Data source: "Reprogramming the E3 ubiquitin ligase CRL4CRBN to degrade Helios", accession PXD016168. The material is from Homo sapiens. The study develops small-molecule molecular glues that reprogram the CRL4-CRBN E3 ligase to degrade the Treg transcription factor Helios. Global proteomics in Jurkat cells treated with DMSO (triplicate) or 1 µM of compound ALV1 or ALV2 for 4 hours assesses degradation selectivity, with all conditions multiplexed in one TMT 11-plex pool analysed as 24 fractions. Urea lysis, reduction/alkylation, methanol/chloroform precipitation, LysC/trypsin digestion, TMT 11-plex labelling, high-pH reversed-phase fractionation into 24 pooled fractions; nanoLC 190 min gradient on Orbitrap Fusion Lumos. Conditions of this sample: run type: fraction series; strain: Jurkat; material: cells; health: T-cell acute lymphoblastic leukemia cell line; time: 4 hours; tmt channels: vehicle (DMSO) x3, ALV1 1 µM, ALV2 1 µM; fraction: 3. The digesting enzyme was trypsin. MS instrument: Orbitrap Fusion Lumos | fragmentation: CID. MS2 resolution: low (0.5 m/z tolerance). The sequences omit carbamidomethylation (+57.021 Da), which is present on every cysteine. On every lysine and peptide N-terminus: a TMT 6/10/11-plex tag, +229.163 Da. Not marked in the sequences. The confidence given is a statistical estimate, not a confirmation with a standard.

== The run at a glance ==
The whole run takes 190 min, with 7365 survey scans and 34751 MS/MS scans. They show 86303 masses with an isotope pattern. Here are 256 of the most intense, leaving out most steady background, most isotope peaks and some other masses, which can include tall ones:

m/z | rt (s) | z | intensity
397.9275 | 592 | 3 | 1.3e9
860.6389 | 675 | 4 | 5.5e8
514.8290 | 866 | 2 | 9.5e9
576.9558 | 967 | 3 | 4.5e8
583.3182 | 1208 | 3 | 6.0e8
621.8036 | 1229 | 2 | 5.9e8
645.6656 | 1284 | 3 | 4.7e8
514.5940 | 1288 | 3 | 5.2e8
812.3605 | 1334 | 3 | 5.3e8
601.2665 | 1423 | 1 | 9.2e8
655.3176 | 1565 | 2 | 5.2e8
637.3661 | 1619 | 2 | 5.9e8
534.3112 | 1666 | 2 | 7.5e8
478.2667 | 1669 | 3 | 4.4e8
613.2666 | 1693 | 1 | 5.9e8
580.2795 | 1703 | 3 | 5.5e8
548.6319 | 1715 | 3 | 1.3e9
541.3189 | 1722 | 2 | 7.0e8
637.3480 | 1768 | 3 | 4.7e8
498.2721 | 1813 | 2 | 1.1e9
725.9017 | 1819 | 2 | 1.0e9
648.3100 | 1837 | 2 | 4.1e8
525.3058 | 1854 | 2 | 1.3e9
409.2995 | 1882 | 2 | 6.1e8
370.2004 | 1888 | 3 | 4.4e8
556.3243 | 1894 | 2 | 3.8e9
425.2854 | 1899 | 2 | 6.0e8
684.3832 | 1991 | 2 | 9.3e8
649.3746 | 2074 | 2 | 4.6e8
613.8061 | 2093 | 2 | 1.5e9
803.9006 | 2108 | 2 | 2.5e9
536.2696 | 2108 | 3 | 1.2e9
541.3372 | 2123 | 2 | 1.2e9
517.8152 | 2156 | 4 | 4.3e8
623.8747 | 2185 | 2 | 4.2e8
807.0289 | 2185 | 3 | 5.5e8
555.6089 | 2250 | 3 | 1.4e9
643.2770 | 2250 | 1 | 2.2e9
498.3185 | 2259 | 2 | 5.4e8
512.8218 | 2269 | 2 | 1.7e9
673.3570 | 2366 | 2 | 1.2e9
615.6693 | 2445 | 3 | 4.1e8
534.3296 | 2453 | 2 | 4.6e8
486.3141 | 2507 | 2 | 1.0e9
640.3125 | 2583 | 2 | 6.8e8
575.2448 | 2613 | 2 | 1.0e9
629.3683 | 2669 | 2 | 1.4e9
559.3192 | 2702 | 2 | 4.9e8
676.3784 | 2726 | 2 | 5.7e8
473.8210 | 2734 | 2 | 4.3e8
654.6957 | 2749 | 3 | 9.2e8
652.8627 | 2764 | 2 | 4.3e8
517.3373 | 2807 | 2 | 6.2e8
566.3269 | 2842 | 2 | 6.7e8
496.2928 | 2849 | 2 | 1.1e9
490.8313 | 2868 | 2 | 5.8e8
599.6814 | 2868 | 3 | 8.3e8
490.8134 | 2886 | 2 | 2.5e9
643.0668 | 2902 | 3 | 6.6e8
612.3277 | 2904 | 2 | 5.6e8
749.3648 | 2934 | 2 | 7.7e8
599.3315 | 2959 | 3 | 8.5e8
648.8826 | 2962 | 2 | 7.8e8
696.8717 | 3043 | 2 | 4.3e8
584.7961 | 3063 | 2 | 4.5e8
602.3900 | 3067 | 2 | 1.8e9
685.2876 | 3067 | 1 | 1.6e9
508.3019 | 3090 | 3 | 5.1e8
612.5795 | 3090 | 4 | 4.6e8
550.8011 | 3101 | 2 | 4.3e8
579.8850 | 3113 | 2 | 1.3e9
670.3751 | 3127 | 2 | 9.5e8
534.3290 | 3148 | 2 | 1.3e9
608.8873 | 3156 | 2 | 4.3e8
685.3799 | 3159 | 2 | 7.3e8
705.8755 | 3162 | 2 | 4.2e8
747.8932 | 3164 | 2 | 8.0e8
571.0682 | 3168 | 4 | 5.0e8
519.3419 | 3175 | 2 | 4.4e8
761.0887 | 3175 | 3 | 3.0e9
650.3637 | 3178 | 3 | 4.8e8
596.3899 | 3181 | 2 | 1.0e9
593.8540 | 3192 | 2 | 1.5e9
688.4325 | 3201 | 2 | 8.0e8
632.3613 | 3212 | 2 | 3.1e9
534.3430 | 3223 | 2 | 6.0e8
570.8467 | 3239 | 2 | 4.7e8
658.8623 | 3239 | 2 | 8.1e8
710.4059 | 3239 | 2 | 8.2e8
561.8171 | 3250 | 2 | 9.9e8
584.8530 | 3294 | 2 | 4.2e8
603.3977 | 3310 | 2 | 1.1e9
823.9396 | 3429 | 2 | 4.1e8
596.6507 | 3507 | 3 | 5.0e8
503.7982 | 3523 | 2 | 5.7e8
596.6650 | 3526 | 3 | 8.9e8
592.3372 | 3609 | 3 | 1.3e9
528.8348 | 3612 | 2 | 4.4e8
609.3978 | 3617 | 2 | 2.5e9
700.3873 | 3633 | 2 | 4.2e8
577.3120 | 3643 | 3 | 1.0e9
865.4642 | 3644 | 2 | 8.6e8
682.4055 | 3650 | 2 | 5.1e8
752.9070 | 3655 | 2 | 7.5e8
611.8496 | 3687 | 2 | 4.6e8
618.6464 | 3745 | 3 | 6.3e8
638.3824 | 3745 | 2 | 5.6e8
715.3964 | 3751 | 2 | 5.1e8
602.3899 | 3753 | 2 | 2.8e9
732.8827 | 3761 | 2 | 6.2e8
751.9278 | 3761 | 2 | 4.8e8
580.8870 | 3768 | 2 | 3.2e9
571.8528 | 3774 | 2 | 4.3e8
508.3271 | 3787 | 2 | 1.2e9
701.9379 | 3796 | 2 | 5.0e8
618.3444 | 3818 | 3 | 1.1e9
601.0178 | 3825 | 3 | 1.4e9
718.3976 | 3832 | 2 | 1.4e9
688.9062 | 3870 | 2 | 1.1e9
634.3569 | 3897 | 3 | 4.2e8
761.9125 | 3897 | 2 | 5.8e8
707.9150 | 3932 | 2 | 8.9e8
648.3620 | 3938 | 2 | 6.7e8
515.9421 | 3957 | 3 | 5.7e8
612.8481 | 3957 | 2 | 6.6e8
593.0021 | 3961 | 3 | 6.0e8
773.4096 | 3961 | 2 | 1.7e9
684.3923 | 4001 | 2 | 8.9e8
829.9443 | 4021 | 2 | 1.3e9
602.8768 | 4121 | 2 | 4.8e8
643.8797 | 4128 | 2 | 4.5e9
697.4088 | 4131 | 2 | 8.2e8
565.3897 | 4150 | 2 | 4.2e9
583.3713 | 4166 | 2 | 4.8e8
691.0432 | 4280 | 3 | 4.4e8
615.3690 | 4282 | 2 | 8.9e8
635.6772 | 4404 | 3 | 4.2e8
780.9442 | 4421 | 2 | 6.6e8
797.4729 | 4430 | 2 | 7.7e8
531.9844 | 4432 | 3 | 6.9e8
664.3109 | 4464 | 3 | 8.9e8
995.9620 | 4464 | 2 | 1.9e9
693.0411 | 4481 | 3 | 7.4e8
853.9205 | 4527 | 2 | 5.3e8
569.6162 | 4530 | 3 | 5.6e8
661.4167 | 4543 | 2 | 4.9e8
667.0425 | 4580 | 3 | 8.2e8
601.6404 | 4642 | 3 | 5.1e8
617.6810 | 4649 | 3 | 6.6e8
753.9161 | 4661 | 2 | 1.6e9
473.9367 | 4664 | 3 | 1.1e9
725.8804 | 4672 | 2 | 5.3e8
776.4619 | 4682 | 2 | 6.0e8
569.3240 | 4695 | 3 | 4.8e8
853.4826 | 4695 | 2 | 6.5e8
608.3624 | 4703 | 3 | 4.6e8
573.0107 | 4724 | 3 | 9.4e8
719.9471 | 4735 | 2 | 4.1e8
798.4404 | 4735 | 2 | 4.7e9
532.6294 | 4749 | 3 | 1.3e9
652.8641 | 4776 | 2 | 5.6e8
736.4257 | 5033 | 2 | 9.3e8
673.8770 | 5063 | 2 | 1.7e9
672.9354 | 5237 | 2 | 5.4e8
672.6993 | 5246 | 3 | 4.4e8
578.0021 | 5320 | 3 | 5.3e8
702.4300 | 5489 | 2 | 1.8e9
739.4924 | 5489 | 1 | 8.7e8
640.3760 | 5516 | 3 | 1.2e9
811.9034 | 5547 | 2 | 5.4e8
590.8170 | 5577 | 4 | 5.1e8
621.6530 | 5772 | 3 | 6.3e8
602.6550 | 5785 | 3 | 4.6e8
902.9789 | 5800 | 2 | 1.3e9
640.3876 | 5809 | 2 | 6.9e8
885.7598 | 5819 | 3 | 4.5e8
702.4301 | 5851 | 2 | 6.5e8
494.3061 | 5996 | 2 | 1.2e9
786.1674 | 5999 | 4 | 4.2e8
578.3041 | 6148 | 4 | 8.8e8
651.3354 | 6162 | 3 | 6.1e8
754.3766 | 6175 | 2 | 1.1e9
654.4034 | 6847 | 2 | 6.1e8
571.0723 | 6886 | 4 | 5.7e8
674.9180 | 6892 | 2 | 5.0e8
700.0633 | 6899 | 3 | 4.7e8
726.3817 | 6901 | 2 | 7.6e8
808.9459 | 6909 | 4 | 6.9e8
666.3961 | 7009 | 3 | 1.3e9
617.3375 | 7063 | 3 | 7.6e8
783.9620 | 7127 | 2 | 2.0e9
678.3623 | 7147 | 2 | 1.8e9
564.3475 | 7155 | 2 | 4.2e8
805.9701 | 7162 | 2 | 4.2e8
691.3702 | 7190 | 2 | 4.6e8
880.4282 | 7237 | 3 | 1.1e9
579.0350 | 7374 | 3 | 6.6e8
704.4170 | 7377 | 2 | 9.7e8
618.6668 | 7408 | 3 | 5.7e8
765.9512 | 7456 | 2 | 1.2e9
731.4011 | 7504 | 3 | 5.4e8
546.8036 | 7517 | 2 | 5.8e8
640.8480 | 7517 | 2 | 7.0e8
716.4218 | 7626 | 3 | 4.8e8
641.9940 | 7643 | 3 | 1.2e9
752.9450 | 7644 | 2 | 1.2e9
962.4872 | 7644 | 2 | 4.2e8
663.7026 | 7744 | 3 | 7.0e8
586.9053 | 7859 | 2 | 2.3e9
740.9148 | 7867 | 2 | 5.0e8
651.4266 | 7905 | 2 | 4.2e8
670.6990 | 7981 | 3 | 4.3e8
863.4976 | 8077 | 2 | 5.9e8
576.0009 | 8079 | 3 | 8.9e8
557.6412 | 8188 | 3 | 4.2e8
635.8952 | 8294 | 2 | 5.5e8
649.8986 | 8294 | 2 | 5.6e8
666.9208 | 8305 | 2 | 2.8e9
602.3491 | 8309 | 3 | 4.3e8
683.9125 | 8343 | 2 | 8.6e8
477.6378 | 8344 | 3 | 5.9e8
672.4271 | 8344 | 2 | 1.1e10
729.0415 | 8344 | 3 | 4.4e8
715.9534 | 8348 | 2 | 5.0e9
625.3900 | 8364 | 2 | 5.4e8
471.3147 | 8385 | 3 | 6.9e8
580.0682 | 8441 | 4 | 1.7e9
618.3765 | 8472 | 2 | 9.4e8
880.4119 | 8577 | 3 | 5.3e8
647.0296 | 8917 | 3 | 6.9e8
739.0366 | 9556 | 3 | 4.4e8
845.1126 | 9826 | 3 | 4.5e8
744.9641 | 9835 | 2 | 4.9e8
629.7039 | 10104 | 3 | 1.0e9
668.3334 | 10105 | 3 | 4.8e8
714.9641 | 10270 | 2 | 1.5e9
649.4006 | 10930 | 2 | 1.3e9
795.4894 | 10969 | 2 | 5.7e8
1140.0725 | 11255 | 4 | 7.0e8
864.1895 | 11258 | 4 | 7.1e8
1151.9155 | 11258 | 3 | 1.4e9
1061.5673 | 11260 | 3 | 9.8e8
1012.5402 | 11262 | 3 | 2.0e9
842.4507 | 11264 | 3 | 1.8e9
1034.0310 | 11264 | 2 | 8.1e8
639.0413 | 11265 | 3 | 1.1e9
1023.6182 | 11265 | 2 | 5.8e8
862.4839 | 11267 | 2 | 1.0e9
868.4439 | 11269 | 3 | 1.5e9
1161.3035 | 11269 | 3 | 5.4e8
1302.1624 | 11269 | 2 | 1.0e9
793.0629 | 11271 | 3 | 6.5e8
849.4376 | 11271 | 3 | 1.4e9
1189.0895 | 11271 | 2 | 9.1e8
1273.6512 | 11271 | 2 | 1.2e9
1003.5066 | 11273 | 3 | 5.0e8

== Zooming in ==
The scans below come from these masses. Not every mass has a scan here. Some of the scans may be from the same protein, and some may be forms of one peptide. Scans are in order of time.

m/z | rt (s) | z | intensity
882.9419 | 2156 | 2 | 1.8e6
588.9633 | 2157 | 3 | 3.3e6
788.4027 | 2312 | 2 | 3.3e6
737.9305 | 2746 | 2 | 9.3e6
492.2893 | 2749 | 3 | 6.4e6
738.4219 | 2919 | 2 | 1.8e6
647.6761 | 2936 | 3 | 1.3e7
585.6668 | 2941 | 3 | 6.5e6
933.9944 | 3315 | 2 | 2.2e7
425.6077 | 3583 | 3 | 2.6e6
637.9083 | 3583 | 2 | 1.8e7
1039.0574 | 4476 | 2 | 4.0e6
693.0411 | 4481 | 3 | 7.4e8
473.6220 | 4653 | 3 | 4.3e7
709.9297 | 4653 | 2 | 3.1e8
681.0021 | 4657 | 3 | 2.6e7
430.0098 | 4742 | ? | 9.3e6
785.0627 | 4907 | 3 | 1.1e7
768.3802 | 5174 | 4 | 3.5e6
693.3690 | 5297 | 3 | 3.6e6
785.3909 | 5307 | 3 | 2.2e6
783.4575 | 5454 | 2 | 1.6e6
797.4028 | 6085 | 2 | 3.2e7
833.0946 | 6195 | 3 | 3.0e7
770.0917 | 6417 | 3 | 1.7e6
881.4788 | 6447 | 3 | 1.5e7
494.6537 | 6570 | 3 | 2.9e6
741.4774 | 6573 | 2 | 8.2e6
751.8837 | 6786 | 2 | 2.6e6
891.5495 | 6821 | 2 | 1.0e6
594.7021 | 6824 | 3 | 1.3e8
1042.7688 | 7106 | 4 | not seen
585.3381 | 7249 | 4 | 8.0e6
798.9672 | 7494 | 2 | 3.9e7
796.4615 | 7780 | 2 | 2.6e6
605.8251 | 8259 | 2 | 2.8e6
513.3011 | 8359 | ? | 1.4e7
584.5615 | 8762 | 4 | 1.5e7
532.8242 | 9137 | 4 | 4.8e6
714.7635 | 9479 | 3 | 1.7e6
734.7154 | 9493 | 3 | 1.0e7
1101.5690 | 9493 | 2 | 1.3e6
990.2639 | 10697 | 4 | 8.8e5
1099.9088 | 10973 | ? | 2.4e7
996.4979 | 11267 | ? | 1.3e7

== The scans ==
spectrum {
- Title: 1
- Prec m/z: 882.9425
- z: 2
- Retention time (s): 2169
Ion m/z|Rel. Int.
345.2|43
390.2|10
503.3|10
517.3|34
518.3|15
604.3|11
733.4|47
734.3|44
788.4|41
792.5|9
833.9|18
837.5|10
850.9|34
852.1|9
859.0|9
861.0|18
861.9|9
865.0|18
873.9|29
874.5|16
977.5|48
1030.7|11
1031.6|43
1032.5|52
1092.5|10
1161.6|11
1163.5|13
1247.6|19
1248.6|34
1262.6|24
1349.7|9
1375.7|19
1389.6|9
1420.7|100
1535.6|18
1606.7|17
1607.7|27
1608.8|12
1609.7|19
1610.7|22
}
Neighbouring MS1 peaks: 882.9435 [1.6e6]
Annotation: 792.5 y5+, 977.5 y7+, 1092.5 y8+, 1163.5 y9+, 1349.7 y10+, 1420.7 y11+, 345.2 b1+, 788.4 b5+, 1389.6 b11+, 873.9 precursor-H2O++
Best hit: N[+0.9840]AWADNANACAK
Posterior probability: 0.95
Close rivals: none

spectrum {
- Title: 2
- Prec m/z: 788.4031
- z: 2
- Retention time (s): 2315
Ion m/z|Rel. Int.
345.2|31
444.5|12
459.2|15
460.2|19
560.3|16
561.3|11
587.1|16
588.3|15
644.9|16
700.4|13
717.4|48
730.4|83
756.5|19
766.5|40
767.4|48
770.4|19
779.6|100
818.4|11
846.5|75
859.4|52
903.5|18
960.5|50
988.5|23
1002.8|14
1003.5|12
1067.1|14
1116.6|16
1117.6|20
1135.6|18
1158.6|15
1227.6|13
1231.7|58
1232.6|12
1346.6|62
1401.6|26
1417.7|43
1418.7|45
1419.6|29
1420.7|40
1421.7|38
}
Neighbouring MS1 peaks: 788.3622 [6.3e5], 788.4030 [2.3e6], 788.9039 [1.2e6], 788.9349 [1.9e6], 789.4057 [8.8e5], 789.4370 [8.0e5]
Annotation: 730.4 y8+, 859.4 y9+, 988.5 y10+, 1135.6 y11+, 588.3 b3+, 717.4 b4+, 846.5 b5+, 903.5 b6+, 960.5 b7+, 1158.6 b9+, 1401.6 b12+, 1117.6 y11-H2O+, 700.4 b4-NH3+, 1227.6 b10-H2O+, 560.3 a3+, 818.4 a5+, 779.6 precursor-H2O++
Best hit: PNFEEGGPTSVGR
Posterior probability: 0.99
Close rivals: none

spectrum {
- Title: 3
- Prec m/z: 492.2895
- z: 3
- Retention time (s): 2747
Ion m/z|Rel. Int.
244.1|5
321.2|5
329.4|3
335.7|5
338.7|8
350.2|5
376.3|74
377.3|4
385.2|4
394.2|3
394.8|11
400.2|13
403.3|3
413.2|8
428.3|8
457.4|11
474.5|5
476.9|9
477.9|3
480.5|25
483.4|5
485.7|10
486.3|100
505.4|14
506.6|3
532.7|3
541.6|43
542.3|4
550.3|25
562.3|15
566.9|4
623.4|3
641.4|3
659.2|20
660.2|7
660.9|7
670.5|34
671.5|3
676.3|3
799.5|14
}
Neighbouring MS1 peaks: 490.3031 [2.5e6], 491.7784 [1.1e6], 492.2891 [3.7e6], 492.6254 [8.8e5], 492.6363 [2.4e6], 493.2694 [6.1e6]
Annotation: 376.3 y1+, 505.4 y2+, 562.3 y3+, 676.3 y4+, 338.7 y4++, 403.3 y5++, 329.4 b1+, 428.3 b2+, 670.5 b4+, 335.7 b4++, 799.5 b5+, 457.4 b6++, 485.7 b7++, 550.3 b8++, 476.9 b7-H2O++, 400.2 b5++ or a2+, 541.6 b3+ or b8-H2O++, 377.3 y1+ iso1, 671.5 b4+ iso1
Best hit: VVLEENGEK
Posterior probability: 0.99
Close rivals: none

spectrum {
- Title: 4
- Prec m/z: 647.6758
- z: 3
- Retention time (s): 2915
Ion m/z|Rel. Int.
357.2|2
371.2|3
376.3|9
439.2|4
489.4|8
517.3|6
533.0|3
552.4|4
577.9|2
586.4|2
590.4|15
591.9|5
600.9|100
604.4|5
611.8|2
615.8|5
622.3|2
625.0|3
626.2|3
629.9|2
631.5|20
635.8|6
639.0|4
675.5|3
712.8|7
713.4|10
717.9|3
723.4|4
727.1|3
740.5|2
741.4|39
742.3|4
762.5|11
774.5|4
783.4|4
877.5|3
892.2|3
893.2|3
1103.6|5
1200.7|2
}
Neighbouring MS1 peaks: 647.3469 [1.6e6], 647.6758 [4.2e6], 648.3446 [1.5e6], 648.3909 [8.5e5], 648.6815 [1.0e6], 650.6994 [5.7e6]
Annotation: 376.3 y1+, 675.5 y3+, 762.5 y4+, 877.5 y5+, 1103.6 y7+, 1200.7 y8+, 600.9 y8++, 517.3 b3+, 604.4 b4+, 741.4 b5+, 533.0 b8++, 590.4 b9++, 727.1 b11++, 783.4 b12++, 591.9 y8-H2O++, 586.4 b4-H2O+, 723.4 b5-H2O+, 625.0 b10-H2O++, 717.9 b11-H2O++, 774.5 b12-H2O++, 742.3 b5+ iso1
Best hit: GTESHPPEDSWLK
Posterior probability: 0.99
Close rivals: none

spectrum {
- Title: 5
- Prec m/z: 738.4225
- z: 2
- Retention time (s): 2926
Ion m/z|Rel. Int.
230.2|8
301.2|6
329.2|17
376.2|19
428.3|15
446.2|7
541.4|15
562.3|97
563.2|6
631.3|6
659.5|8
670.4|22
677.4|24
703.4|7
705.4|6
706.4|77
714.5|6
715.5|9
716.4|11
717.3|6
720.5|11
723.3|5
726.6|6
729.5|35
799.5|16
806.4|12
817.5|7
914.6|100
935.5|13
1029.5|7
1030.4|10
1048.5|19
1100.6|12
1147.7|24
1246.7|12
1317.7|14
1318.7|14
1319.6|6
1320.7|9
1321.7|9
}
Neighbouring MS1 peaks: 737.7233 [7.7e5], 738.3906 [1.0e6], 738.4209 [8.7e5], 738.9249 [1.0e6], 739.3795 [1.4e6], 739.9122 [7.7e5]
Compared with scan 3, the neutral mass is about 0.98 Da heavier. Shared peaks include that scan's b1+, b2+, b4+, b5+, y1+ and y3+.
Annotation: 376.2 y1+, 562.3 y3+, 677.4 y4+, 806.4 y5+, 935.5 y6+, 1048.5 y7+, 1147.7 y8+, 329.2 b1+, 428.3 b2+, 541.4 b3+, 670.4 b4+, 799.5 b5+, 914.6 b6+, 1100.6 b8+, 1030.4 y7-H2O+, 301.2 a1+, 729.5 precursor-H2O++, 563.2 y3+ iso1
Best hit: VVLEEN[+0.9840]GEK
Posterior probability: 0.99
Close rivals: none

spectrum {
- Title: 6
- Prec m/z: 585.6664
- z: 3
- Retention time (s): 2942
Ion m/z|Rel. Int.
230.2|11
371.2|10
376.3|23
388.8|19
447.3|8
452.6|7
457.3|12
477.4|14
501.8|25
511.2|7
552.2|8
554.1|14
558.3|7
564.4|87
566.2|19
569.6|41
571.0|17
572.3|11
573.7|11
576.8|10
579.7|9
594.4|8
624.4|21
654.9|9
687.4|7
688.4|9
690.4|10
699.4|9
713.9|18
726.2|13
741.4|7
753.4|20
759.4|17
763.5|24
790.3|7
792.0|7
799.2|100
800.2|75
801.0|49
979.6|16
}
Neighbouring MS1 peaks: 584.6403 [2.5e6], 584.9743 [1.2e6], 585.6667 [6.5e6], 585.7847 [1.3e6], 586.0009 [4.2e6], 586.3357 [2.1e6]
Annotation: 376.3 y1+, 477.4 y2+, 624.4 y3+, 753.4 y4+, 979.6 y6+, 713.9 y9++, 457.3 b2+, 388.8 b4++, 501.8 b6++, 566.2 b7++, 690.4 b9++, 759.4 b4-NH3+, 579.7 precursor-H2O+++
Best hit: VQYRPEEFTK
Posterior probability: 0.99
Close rivals: none

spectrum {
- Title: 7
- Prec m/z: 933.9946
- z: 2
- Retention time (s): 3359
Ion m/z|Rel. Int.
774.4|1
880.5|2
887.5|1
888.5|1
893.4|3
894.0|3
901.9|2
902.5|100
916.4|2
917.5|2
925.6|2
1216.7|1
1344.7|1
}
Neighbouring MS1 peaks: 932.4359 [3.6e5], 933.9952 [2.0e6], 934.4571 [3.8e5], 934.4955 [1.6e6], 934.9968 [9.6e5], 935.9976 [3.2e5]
Annotation: 774.4 b5+
Best hit: DNTTLLTQVQTTM[+15.9949]R
Posterior probability: 0.60
Close rivals: none

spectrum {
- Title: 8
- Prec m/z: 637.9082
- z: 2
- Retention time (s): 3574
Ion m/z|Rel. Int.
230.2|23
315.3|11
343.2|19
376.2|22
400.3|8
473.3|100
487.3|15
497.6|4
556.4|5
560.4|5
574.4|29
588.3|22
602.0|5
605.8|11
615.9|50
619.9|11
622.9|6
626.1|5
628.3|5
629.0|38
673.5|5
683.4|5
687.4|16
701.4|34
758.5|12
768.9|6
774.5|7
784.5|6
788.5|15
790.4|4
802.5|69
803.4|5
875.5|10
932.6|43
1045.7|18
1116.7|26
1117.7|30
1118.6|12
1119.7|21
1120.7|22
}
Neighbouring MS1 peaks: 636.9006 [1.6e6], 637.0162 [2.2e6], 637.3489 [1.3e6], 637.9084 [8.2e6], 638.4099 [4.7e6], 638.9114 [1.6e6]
Annotation: 376.2 y1+, 473.3 y2+, 574.4 y3+, 687.4 y4+, 788.5 y5+, 875.5 y6+, 932.6 y7+, 343.2 b1+, 400.3 b2+, 487.3 b3+, 588.3 b4+, 701.4 b5+, 802.5 b6+, 556.4 y3-H2O+, 683.4 b5-H2O+, 784.5 b6-H2O+, 315.3 a1+, 560.4 a4+, 673.5 a5+, 774.5 a6+, 629.0 precursor-H2O++, 803.4 b6+ iso1
Best hit: LGSTLTPK
Posterior probability: 0.99
Close rivals: none

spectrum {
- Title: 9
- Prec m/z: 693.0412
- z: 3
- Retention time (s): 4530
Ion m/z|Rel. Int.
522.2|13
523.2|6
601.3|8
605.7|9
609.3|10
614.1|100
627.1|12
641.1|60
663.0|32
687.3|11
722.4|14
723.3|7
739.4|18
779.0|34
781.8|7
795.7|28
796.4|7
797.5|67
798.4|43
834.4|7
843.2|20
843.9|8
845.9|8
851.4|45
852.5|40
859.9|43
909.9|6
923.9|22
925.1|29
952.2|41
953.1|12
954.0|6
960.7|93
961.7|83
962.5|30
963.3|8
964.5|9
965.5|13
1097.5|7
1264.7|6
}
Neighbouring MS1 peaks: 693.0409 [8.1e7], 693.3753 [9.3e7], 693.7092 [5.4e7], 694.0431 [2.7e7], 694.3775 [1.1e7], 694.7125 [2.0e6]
Annotation: 601.3 y5+, 797.5 y7+, 614.1 y10++, 843.2 y14++, 522.2 b2+, 609.3 b3+, 722.4 b4+, 851.4 b5+, 964.5 b6+, 641.1 b8++, 795.7 b11++, 859.9 b12++, 923.9 b13++, 952.2 b14++, 687.3 precursor-H2O+++, 723.3 b4+ iso1, 798.4 y7+ iso1
Best hit: YESLELCRPVLQQGR
Posterior probability: 0.99
Close rivals: none

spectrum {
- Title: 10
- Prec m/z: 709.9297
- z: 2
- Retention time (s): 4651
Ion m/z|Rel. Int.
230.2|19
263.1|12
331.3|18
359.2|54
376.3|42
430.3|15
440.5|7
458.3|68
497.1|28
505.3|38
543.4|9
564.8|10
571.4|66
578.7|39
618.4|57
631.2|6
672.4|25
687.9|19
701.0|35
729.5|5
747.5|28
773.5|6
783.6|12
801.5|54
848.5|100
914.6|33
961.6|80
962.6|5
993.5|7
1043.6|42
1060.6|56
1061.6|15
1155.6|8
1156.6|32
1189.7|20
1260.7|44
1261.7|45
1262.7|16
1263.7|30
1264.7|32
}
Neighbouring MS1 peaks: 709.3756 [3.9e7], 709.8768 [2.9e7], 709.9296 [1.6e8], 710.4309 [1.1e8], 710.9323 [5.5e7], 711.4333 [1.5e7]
Annotation: 376.3 y1+, 505.3 y2+, 618.4 y3+, 747.5 y4+, 848.5 y5+, 961.6 y6+, 1060.6 y7+, 359.2 b1+, 458.3 b2+, 571.4 b3+, 672.4 b4+, 801.5 b5+, 914.6 b6+, 1043.6 b7+, 729.5 y4-H2O+, 783.6 b5-H2O+, 331.3 a1+, 430.3 a2+, 543.4 a3+, 773.5 a5+, 701.0 precursor-H2O++, 962.6 y6+ iso1, 1061.6 y7+ iso1
Best hit: EVITEIEK
Posterior probability: 0.95
Close rivals: none

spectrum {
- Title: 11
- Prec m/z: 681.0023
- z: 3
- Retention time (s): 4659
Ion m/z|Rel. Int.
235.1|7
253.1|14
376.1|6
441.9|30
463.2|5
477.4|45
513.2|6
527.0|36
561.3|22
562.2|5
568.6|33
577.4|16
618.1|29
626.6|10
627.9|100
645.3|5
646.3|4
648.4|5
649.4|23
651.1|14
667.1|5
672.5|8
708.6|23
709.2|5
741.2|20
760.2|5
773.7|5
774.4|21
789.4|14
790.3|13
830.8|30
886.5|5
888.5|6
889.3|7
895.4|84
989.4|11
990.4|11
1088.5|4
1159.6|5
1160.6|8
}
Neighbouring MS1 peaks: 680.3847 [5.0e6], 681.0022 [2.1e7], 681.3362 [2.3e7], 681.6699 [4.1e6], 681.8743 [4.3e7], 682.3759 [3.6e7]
Annotation: 253.1 y2+, 789.4 y6+, 888.5 y7+, 989.4 y8+, 1088.5 y9+, 1159.6 y10+, 741.2 y13++, 561.3 b3+, 648.4 b4+, 441.9 b6++, 477.4 b7++, 527.0 b8++, 577.4 b9++, 708.6 b11++, 830.8 b13++, 895.4 b14++, 235.1 y2-H2O+, 568.6 b9-H2O++, 618.1 b10-H2O++, 562.2 b3+ iso1
Best hit: ESDSPHAVTVYMLEPH
Posterior probability: 0.99
Close rivals: none

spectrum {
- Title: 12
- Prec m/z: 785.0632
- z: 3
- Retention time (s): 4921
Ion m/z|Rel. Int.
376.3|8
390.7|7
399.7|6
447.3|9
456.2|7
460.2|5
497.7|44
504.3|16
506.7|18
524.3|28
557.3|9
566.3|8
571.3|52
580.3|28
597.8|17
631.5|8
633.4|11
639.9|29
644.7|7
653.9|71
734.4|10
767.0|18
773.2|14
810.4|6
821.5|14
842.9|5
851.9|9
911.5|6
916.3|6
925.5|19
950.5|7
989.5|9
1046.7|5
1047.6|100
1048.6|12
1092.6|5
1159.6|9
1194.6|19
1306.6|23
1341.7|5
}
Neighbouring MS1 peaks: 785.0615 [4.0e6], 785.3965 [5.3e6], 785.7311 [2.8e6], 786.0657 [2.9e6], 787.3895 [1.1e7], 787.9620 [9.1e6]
Annotation: 376.3 y1+, 504.3 y2+, 633.4 y3+, 734.4 y4+, 821.5 y5+, 950.5 y6+, 1047.6 y7+, 524.3 y7++, 1194.6 y8+, 597.8 y8++, 1341.7 y9+, 460.2 b2+, 399.7 b5++, 911.5 b6+, 456.2 b6++, 506.7 b7++, 1159.6 b8+, 580.3 b8++, 1306.6 b9+, 653.9 b9++, 767.0 b11++, 810.4 b12++, 925.5 b14++, 989.5 b15++, 557.3 b3-NH3+, 497.7 b7-H2O++, 571.3 b8-H2O++, 851.9 b13-H2O++, 916.3 b14-H2O++, 1048.6 y7+ iso1
Best hit: DDNHSLTFFPESTEQK
Posterior probability: 0.99
Close rivals: none

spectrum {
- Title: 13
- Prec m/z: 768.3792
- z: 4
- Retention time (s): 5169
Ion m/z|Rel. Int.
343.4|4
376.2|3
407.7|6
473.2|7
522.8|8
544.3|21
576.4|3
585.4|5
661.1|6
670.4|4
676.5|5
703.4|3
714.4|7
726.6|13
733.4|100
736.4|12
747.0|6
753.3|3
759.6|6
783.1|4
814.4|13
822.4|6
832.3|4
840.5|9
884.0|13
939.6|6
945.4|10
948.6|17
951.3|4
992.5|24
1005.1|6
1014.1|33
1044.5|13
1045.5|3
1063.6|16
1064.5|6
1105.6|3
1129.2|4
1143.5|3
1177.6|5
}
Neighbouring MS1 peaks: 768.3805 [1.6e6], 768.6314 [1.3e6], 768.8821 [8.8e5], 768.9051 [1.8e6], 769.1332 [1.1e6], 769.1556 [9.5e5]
Annotation: 376.2 y1+, 726.6 y10++, 783.1 y11++, 840.5 y12++, 884.0 y13++, 1014.1 y15++, 676.5 y15+++, 1129.2 y17++, 343.4 b1+, 814.4 b5+, 945.4 b6+, 1044.5 b7+, 939.6 y14-H2O++, 1005.1 y15-H2O++, 544.3 a3+, 948.6 y14++ or y6-H2O+, 1063.6 y16++ or y7-H2O+, 1045.5 b7+ iso1
Best hit: LDNNQMVMESDILQEDHHTSQK
Posterior probability: 0.90
Close rivals: none

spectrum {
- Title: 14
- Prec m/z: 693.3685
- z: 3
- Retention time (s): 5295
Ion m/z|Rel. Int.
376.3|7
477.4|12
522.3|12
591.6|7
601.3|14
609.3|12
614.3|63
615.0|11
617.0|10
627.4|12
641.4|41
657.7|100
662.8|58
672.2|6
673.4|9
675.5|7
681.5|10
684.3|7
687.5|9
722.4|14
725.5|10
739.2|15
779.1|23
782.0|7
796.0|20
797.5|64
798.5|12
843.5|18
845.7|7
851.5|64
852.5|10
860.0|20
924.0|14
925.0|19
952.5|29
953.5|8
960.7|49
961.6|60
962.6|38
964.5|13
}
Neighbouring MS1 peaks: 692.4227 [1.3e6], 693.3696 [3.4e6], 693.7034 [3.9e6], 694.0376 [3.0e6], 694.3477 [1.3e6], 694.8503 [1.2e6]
Annotation: -
Best hit: none found

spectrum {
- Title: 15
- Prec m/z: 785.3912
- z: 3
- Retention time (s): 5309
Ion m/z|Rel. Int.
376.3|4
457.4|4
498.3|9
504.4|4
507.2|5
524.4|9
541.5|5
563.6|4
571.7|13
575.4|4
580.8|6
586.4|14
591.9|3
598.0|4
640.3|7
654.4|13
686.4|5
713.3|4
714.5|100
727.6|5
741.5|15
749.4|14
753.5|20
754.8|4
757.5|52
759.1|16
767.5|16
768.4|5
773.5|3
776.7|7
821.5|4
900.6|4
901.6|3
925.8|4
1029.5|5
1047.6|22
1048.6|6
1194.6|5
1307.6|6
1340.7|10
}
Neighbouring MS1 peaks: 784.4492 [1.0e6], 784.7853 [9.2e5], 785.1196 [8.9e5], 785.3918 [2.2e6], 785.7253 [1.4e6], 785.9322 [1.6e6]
Against scan 12, this peptide measures about 0.98 Da heavier. The peaks in common include scan 12's b14++, y1+, y2+, y5+, y7+, y7++, y8+ and y8++.
Annotation: 376.3 y1+, 504.4 y2+, 821.5 y5+, 1047.6 y7+, 524.4 y7++, 1194.6 y8+, 598.0 y8++, 575.4 b3+, 507.2 b7++, 580.8 b8++, 1307.6 b9+, 654.4 b9++, 767.5 b11++, 925.8 b14++, 1029.5 y7-H2O+, 498.3 b7-H2O++, 571.7 b8-H2O++, 1048.6 y7+ iso1
Best hit: DDN[+0.9840]HSLTFFPESTEQK
Posterior probability: 0.85
Close rivals: none

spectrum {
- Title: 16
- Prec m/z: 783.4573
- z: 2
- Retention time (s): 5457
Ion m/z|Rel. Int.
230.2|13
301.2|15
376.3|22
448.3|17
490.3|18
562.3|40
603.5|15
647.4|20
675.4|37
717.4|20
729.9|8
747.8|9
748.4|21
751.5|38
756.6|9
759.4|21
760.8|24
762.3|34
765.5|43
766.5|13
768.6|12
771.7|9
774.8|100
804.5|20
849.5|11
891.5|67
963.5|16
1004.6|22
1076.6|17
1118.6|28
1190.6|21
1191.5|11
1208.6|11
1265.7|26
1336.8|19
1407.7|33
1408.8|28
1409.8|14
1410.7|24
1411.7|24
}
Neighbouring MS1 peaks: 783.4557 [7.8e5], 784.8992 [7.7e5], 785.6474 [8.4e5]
Annotation: 376.3 y1+, 490.3 y2+, 603.5 y3+, 717.4 y4+, 804.5 y5+, 891.5 y6+, 1004.6 y7+, 1118.6 y8+, 1265.7 y9+, 301.2 b1+, 448.3 b2+, 562.3 b3+, 675.4 b4+, 762.3 b5+, 849.5 b6+, 963.5 b7+, 1076.6 b8+, 1190.6 b9+, 647.4 a4+, 774.8 precursor-H2O++, 1191.5 b9+ iso1
Best hit: AFNISSNLNK
Posterior probability: 0.99
Close rivals: none

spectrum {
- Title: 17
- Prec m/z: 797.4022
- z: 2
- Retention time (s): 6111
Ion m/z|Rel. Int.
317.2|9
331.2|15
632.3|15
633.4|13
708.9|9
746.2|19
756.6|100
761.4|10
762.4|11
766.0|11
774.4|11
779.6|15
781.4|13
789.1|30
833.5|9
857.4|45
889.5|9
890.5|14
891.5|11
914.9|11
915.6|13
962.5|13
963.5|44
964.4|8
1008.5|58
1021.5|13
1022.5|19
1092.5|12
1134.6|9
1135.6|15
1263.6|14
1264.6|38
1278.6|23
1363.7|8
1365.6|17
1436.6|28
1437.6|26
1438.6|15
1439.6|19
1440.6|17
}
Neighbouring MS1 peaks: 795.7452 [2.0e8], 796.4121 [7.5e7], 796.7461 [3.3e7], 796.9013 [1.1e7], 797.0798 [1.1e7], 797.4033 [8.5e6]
Annotation: -
Best hit: no reliable match

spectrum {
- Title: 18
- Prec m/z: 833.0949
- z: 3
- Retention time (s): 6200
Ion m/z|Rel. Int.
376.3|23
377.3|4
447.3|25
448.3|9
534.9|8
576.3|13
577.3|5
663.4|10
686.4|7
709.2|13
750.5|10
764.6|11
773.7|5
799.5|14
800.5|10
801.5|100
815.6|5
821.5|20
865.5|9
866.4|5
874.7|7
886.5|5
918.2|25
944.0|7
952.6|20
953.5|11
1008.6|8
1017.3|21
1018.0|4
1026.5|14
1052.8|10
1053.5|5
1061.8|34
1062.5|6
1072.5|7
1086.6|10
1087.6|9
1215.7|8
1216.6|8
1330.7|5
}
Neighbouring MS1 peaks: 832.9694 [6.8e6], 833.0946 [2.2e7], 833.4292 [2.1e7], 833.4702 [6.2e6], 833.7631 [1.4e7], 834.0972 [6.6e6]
Annotation: 376.3 y1+, 447.3 y2+, 576.3 y3+, 663.4 y4+, 750.5 y5+, 865.5 y6+, 952.6 y7+, 686.4 b5+, 799.5 b6+, 886.5 b7+, 1086.6 b9+, 1215.7 b10+, 709.2 b12++, 918.2 b16++, 1026.5 b18++, 1061.8 b19++, 764.6 b13-H2O++, 377.3 y1+ iso1, 448.3 y2+ iso1, 577.3 y3+ iso1, 866.4 y6+ iso1, 953.5 y7+ iso1
Best hit: ASQGLLSSIENSESDSSEAK
Posterior probability: 0.99
Close rivals: none

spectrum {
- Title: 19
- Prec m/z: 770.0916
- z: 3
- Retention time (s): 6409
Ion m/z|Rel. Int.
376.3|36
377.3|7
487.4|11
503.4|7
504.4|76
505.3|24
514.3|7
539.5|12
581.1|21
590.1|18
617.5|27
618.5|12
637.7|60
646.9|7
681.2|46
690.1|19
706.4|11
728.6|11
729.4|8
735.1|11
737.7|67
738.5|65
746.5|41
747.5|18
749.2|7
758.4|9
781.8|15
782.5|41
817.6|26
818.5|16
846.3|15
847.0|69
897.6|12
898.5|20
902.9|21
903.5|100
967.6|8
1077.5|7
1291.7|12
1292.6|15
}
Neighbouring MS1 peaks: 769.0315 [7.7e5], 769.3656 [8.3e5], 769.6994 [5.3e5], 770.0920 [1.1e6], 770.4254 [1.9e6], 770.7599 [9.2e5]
Annotation: 376.3 y1+, 504.4 y2+, 617.5 y3+, 746.5 y4+, 817.6 y5+, 503.4 b3+, 1077.5 b8+, 539.5 b8++, 590.1 b9++, 1291.7 b10+, 690.1 b11++, 781.8 b13++, 846.3 b14++, 902.9 b15++, 487.4 y2-NH3+, 581.1 b9-H2O++, 637.7 b10-H2O++, 681.2 b11-H2O++, 737.7 b12-H2O++, 377.3 y1+ iso1, 505.3 y2+ iso1, 618.5 y3+ iso1, 747.5 y4+ iso1, 818.5 y5+ iso1
Best hit: TTACQSQATLSLAEIQK
Posterior probability: 0.99
Close rivals: none

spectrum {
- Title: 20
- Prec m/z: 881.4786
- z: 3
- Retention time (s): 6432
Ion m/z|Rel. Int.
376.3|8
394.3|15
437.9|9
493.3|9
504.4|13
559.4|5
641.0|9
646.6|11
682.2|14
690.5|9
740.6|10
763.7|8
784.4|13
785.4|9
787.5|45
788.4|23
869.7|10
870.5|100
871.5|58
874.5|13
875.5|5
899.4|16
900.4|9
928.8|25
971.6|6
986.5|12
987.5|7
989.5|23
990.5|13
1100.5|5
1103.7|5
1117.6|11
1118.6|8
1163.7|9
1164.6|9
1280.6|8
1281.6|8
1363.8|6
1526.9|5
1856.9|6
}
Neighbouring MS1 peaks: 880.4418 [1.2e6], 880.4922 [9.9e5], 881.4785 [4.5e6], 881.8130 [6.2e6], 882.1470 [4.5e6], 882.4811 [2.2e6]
Annotation: 376.3 y1+, 504.4 y2+, 690.5 y4+, 787.5 y5+, 394.3 y5++, 874.5 y6+, 437.9 y6++, 989.5 y7+, 1117.6 y8+, 559.4 y8++, 1280.6 y9+, 641.0 y9++, 740.6 y12++, 986.5 y17++, 870.5 b6+, 1163.7 b9+, 646.6 b11++, 682.2 b12++, 763.7 b13++, 928.8 b16++, 971.6 y7-H2O+, 788.4 y5+ iso1, 871.5 b6+ iso1, 875.5 y6+ iso1, 990.5 y7+ iso1, 1118.6 y8+ iso1
Best hit: TLLNAQPPVGAAYQDSPGEQK
Posterior probability: 0.99
Close rivals: none

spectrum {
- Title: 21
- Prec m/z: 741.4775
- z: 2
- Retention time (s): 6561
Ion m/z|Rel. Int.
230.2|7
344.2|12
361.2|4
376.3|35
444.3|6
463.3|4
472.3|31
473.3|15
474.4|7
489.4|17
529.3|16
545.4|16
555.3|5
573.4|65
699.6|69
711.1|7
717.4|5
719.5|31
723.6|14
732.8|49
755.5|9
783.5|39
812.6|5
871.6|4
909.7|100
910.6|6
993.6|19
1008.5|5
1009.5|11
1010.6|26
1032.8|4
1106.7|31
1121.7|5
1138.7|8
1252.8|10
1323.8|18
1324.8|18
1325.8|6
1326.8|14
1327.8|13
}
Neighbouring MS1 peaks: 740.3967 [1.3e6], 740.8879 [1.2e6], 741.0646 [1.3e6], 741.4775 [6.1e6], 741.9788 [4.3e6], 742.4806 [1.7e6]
Annotation: 376.3 y1+, 489.4 y2+, 699.6 y4+, 812.6 y5+, 909.7 y6+, 1010.6 y7+, 1138.7 y8+, 344.2 b1+, 472.3 b2+, 573.4 b3+, 783.5 b5+, 993.6 b7+, 1106.7 b8+, 1121.7 y8-NH3+, 555.3 b3-H2O+, 444.3 a2+, 545.4 a3+, 755.5 a5+, 732.8 precursor-H2O++, 910.6 y6+ iso1
Best hit: NQTPLPLIK
Posterior probability: 0.99
Close rivals: none

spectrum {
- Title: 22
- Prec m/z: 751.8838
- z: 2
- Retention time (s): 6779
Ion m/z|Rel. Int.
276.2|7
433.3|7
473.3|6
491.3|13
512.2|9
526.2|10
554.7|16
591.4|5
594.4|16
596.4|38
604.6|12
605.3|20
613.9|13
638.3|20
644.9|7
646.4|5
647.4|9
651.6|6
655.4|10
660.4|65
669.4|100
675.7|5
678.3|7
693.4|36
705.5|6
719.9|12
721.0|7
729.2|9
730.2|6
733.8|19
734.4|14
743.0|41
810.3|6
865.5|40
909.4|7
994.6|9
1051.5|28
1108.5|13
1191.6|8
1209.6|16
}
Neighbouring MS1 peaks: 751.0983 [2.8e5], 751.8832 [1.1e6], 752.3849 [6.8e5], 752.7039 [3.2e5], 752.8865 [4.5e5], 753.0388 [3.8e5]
Annotation: 638.3 y5+, 810.3 y7+, 909.4 y8+, 594.4 b3+, 693.4 b4+, 865.5 b6+, 433.3 b6++, 1051.5 b7+, 526.2 b7++, 1108.5 b8+, 554.7 b8++, 1209.6 b9+, 605.3 b9++, 669.4 b10++, 276.2 y2-H2O+, 1191.6 b9-H2O+, 596.4 b9-H2O++, 660.4 b10-H2O++, 743.0 precursor-H2O++
Best hit: LNHVGDWGTQF
Posterior probability: 0.99
Close rivals: none

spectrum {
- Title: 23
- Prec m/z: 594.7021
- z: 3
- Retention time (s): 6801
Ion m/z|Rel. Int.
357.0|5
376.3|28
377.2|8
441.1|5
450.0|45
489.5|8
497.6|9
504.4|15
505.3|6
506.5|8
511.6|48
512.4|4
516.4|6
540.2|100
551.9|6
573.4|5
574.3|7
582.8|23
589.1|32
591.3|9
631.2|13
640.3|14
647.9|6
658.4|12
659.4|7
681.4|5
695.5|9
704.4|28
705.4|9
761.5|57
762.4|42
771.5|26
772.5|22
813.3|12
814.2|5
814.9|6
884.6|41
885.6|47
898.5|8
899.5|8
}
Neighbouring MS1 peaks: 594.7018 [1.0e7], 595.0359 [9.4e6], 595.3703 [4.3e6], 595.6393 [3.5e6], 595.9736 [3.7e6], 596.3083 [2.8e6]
Annotation: 376.3 y1+, 504.4 y2+, 591.3 y3+, 704.4 y4+, 761.5 y5+, 898.5 y6+, 450.0 y6++, 506.5 y7++, 658.4 b4+, 771.5 b5+, 884.6 b6+, 511.6 b7++, 540.2 b8++, 573.4 y3-H2O+, 574.3 y3-NH3+, 640.3 b10++ or b4-H2O+, 377.2 y1+ iso1, 505.3 y2+ iso1, 659.4 b4+ iso1, 705.4 y4+ iso1
Best hit: DTVLLLHGLSQK
Posterior probability: 0.99
Close rivals: none

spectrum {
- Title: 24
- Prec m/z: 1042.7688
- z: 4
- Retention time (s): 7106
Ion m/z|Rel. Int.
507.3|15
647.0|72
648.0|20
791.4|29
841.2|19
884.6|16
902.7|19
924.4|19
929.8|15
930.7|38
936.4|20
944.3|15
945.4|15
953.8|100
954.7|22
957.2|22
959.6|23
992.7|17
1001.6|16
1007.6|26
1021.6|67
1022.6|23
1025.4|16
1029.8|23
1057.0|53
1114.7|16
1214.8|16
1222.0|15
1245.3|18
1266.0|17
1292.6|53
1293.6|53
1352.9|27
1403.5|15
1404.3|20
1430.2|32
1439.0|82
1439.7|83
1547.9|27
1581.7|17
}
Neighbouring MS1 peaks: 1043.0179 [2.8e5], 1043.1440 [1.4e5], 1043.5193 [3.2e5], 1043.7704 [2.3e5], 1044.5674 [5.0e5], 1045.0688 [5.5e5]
Annotation: 507.3 y2+, 924.4 y6+, 1021.6 y7+, 1292.6 y10+, 647.0 y10++, 884.6 b14++, 992.7 b16++, 1057.0 b17++, 1352.9 b23++, 1403.5 b24++, 1439.0 b25++, 959.6 b25+++, 1581.7 a12+, 1022.6 y7+ iso1, 1293.6 y10+ iso1
Best hit: HLEVVLNQSEACASESQPHSSALTAPSSPGSSWMK
Posterior probability: 0.90
Close rivals: none

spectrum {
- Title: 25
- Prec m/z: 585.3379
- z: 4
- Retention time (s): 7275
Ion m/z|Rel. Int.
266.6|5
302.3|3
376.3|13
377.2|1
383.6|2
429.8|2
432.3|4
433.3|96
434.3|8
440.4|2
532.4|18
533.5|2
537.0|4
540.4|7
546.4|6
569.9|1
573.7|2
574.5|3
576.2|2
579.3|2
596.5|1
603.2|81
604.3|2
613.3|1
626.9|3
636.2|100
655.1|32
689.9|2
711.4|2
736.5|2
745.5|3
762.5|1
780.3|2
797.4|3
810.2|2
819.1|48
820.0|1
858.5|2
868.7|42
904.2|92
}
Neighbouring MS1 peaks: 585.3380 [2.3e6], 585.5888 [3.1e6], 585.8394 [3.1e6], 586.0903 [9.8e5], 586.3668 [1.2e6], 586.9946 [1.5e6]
Annotation: 376.3 y1+, 433.3 y2+, 532.4 y3+, 266.6 y3++, 302.3 y4++, 576.2 b9++, 745.5 b12++, 819.1 b13++, 546.4 b13+++, 868.7 b14++, 904.2 b15++, 655.1 b17+++, 810.2 b13-H2O++, 603.2 y4+ or b15+++, 377.2 y1+ iso1, 434.3 y2+ iso1, 533.5 y3+ iso1
Best hit: HANTLITAVHDSFVAVGK
Posterior probability: 0.98
Close rivals: none

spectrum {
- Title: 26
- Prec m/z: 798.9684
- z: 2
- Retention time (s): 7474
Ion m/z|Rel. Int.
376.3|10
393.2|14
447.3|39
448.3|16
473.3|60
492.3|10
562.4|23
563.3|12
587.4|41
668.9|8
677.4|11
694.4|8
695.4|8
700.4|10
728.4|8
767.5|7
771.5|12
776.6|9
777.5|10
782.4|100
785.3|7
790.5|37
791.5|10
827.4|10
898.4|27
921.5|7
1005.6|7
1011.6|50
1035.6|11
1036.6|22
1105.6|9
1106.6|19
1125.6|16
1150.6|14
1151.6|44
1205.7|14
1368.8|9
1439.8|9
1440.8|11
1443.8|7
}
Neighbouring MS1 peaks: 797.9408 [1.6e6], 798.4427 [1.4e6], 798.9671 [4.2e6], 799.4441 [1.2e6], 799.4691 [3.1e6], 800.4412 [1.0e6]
Annotation: 376.3 y1+, 447.3 y2+, 562.4 y3+, 677.4 y4+, 1105.6 y8+, 393.2 b1+, 492.3 b2+, 694.4 b4+, 1035.6 b7+, 1150.6 b8+, 448.3 y2+ iso1
Best hit: YVTTILDDAK
Posterior probability: 0.99
Close rivals: none

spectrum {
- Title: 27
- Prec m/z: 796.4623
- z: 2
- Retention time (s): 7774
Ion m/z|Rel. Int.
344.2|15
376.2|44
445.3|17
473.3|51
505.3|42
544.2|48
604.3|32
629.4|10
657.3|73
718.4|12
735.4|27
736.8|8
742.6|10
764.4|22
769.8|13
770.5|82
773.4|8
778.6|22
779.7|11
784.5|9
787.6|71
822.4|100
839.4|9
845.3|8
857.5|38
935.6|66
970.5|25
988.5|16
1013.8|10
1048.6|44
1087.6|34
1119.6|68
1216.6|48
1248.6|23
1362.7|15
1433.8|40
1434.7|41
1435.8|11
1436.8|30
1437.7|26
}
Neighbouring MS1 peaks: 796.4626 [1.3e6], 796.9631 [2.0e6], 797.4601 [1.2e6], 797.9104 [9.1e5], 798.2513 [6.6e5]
Annotation: 376.2 y1+, 505.3 y2+, 604.3 y3+, 735.4 y4+, 822.4 y5+, 935.6 y6+, 1048.6 y7+, 1119.6 y8+, 1248.6 y9+, 344.2 b1+, 473.3 b2+, 544.2 b3+, 657.3 b4+, 770.5 b5+, 857.5 b6+, 988.5 b7+, 1087.6 b8+, 1216.6 b9+, 718.4 y4-NH3+, 839.4 b6-H2O+, 970.5 b7-H2O+, 445.3 a2+, 629.4 a4+, 787.6 precursor-H2O++
Best hit: NEALLSMVEK
Posterior probability: 0.99
Close rivals: none

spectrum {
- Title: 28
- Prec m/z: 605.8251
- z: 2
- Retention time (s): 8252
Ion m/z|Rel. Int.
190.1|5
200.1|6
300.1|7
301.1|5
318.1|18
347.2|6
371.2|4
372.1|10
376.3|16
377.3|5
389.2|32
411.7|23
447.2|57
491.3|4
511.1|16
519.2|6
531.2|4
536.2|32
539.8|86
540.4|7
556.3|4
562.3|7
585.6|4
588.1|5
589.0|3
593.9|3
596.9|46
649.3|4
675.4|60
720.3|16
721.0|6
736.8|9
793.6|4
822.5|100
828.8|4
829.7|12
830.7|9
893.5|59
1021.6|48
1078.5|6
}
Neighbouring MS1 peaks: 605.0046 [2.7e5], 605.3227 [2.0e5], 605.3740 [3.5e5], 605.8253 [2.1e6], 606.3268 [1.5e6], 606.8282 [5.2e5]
Annotation: 190.1 y2+, 318.1 y3+, 389.2 y4+, 536.2 y5+, 649.3 y6+, 720.3 y7+, 377.3 b1+, 491.3 b2+, 562.3 b3+, 675.4 b4+, 822.5 b5+, 893.5 b6+, 1021.6 b7+, 1078.5 b8+, 300.1 y3-H2O+, 371.2 y4-H2O+, 372.1 y4-NH3+, 519.2 y5-NH3+, 596.9 precursor-H2O++
Best hit: FNALFAQGN
Posterior probability: 0.99
Close rivals: none

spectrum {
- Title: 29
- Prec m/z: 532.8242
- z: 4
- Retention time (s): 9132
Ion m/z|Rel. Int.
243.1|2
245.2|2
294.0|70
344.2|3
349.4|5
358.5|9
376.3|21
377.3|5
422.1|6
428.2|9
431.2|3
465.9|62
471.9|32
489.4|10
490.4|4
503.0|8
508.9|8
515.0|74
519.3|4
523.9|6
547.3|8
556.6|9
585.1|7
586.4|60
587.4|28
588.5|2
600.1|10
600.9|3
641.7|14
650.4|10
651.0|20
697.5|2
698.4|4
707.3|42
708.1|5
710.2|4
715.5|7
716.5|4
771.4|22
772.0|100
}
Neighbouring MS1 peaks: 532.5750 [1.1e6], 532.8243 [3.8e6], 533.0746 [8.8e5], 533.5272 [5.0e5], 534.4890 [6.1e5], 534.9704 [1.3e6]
Annotation: 376.3 y1+, 489.4 y2+, 245.2 y2++, 586.4 y3+, 294.0 y3++, 344.2 b1+, 471.9 b5++, 772.0 b10++, 515.0 b10+++, 377.3 y1+ iso1, 490.4 y2+ iso1, 587.4 y3+ iso1
Best hit: NPSGKN[+0.9840]RETVPIK
Posterior probability: 0.20
Close rivals: NPSGKNRETVPIK picked at isotope +1 (confidence 0.10)

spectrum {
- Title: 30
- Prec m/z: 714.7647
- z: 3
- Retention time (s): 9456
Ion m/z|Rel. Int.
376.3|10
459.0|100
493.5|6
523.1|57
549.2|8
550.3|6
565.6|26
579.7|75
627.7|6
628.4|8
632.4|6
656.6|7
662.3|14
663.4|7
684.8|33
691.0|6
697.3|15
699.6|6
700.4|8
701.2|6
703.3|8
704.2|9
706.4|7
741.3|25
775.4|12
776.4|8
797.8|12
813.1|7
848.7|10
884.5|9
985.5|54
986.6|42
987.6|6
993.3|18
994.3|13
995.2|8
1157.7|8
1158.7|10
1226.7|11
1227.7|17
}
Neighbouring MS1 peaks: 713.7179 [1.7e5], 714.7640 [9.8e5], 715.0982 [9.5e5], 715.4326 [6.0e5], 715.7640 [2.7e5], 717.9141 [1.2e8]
Annotation: 549.2 y4+, 662.3 y5+, 775.4 y6+, 985.5 y8+, 493.5 y8++, 1226.7 y10+, 700.4 b2+, 459.0 b4++, 523.1 b5++, 1157.7 b6+, 579.7 b6++, 684.8 b8++, 741.3 b9++, 797.8 b10++, 663.4 y5+ iso1, 776.4 y6+ iso1, 986.6 y8+ iso1
Best hit: KLTDQLPLIIVCDR
Posterior probability: 0.99
Close rivals: none

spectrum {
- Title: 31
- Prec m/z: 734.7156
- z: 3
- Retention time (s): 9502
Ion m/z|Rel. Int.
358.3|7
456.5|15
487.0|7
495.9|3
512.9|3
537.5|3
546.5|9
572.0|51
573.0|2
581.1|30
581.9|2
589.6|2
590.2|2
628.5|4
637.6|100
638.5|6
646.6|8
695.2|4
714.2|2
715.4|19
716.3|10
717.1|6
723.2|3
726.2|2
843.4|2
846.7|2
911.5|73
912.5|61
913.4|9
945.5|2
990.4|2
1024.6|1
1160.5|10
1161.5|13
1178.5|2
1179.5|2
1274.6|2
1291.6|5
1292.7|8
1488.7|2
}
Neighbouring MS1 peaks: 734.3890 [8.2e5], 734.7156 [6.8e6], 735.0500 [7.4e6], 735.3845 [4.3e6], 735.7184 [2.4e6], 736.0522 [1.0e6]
Annotation: 715.4 y6+, 358.3 y6++, 911.5 y8+, 456.5 y8++, 1024.6 y9+, 512.9 y9++, 843.4 b5+, 990.4 b6+, 495.9 b6++, 546.5 b7++, 1178.5 b8+, 1291.6 b9+, 646.6 b9++, 695.2 b10++, 1160.5 b8-H2O+, 581.1 b8-H2O++, 637.6 b9-H2O++, 716.3 y6+ iso1
Best hit: YAEYSFTSLPVPESNLR
Posterior probability: 0.90
Close rivals: none

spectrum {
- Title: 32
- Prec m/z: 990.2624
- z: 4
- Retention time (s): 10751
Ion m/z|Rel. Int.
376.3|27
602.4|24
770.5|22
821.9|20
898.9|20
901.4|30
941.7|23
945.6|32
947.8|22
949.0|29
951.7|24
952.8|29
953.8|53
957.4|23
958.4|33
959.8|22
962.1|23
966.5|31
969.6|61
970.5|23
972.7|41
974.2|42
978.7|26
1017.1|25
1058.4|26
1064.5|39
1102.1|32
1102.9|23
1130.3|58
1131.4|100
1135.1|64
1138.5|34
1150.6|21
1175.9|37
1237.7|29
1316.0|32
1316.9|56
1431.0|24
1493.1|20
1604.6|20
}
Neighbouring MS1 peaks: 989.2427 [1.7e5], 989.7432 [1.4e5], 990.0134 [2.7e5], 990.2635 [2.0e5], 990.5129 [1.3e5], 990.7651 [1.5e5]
Annotation: 376.3 y1+, 945.6 y6+, 602.4 y3-NH3+, 969.6 b7-H2O+, 1058.4 y7+ or b8+, 1604.6 b27-H2O++ or b27-NH3++, 970.5 b7-H2O+ iso1
Best hit: ILGDFLVAVNEYQEAMDQYSIALSLDPNDQK
Posterior probability: 0.30
Close rivals: WSGPLSLQEVDEQPQHPLHVT[+27.9949]YAGAAVDELGK (confidence 0.10)
More than one sequence is compatible with the scan.

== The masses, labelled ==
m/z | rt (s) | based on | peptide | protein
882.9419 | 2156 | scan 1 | N[+0.9840]AWADNANACAK | SACM1L
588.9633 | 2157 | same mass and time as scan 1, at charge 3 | N[+0.9840]AWADNANACAK | SACM1L
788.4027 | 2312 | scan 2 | PNFEEGGPTSVGR | GIGYF2
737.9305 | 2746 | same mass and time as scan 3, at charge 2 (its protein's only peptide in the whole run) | VVLEENGEK | SASS6 (rests on one peptide)
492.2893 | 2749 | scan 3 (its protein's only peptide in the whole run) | VVLEENGEK | SASS6 (rests on one peptide)
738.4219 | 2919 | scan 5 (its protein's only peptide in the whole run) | VVLEEN[+0.9840]GEK | SASS6 (rests on one peptide)
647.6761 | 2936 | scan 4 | GTESHPPEDSWLK | TAB1
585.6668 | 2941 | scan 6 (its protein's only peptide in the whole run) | VQYRPEEFTK | DLG5 (rests on one peptide)
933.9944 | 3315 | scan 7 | DNTTLLTQVQTTM[+15.9949]R (uncertain) | DCTN2, if the peptide is right
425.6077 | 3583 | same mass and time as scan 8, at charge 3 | LGSTLTPK | TACC1
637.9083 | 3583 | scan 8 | LGSTLTPK | TACC1
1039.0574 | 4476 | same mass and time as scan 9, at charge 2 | YESLELCRPVLQQGR | CLTC
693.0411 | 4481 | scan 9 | YESLELCRPVLQQGR | CLTC
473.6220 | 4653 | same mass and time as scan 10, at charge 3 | EVITEIEK | RIF1 (or a close relative)
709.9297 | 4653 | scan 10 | EVITEIEK | RIF1 (or a close relative)
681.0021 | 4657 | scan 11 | ESDSPHAVTVYMLEPH | ERLEC1
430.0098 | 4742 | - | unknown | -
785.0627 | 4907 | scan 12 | DDNHSLTFFPESTEQK | CEP97
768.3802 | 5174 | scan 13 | LDNNQMVMESDILQEDHHTSQK | RIF1
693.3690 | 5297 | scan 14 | unknown | -
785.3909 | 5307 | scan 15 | DDN[+0.9840]HSLTFFPESTEQK | CEP97
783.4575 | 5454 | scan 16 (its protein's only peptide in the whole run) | AFNISSNLNK | ZNF107 (rests on one peptide)
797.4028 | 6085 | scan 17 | unknown | -
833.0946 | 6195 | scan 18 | ASQGLLSSIENSESDSSEAK | RIF1
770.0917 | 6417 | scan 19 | TTACQSQATLSLAEIQK | GIGYF2
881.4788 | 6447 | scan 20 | TLLNAQPPVGAAYQDSPGEQK | CDK5RAP2
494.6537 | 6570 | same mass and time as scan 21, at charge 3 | NQTPLPLIK | TAF9B (or a close relative)
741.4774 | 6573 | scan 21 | NQTPLPLIK | TAF9B (or a close relative)
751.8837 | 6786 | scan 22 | LNHVGDWGTQF | RARS1
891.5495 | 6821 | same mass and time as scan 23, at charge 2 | DTVLLLHGLSQK | ATRIP
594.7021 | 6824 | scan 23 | DTVLLLHGLSQK | ATRIP
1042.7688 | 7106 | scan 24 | HLEVVLNQSEACASESQPHSSALTAPSSPGSSWMK | AKIRIN1
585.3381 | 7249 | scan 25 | HANTLITAVHDSFVAVGK | RIF1
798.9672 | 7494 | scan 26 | YVTTILDDAK | TAF9B (or a close relative)
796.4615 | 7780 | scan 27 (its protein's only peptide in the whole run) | NEALLSMVEK | CARD8 (rests on one peptide)
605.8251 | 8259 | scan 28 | FNALFAQGN | CLTC
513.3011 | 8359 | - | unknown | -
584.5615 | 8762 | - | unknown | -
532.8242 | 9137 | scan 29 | NPSGKN[+0.9840]RETVPIK (only a guess) | ATRIP, if the peptide is right
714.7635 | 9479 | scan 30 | KLTDQLPLIIVCDR | CLTC (or a close relative)
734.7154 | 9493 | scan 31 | YAEYSFTSLPVPESNLR | RIF1
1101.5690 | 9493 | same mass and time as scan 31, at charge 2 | YAEYSFTSLPVPESNLR | RIF1
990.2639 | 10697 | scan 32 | ILGDFLVAVNEYQEAMDQYSIALSLDPNDQK (only a guess) | -
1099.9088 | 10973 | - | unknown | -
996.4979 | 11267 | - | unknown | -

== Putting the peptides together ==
- Scans 2 and 19: 2 peptides of GRB10-interacting GYF protein 2 (GIGYF2, Q6Y7W6). These scans cover residues 180-192 and 935-951 of its 1299 residues.
- Scans 9, 28 and 30: 3 peptides of Clathrin heavy chain 1 (CLTC, Q00610). These scans cover residues 368-376, 430-444 and 767-780 of its 1675 residues. 1 of the peptides could also come from a close relative.
- Scans 10, 13, 18, 25 and 31: 5 peptides of Telomere-associated protein RIF1 (RIF1, Q5UIP0). These scans cover residues 44-51, 474-491, 1541-1560, 1659-1675 and 2098-2119 of its 2472 residues. 1 of the peptides could also come from a close relative.
- Scans 21 and 26: 2 peptides of Transcription initiation factor TFIID subunit 9B (TAF9B, Q9HBM6). These scans cover residues 46-55 and 100-108 of its 251 residues. Each could also come from a close relative.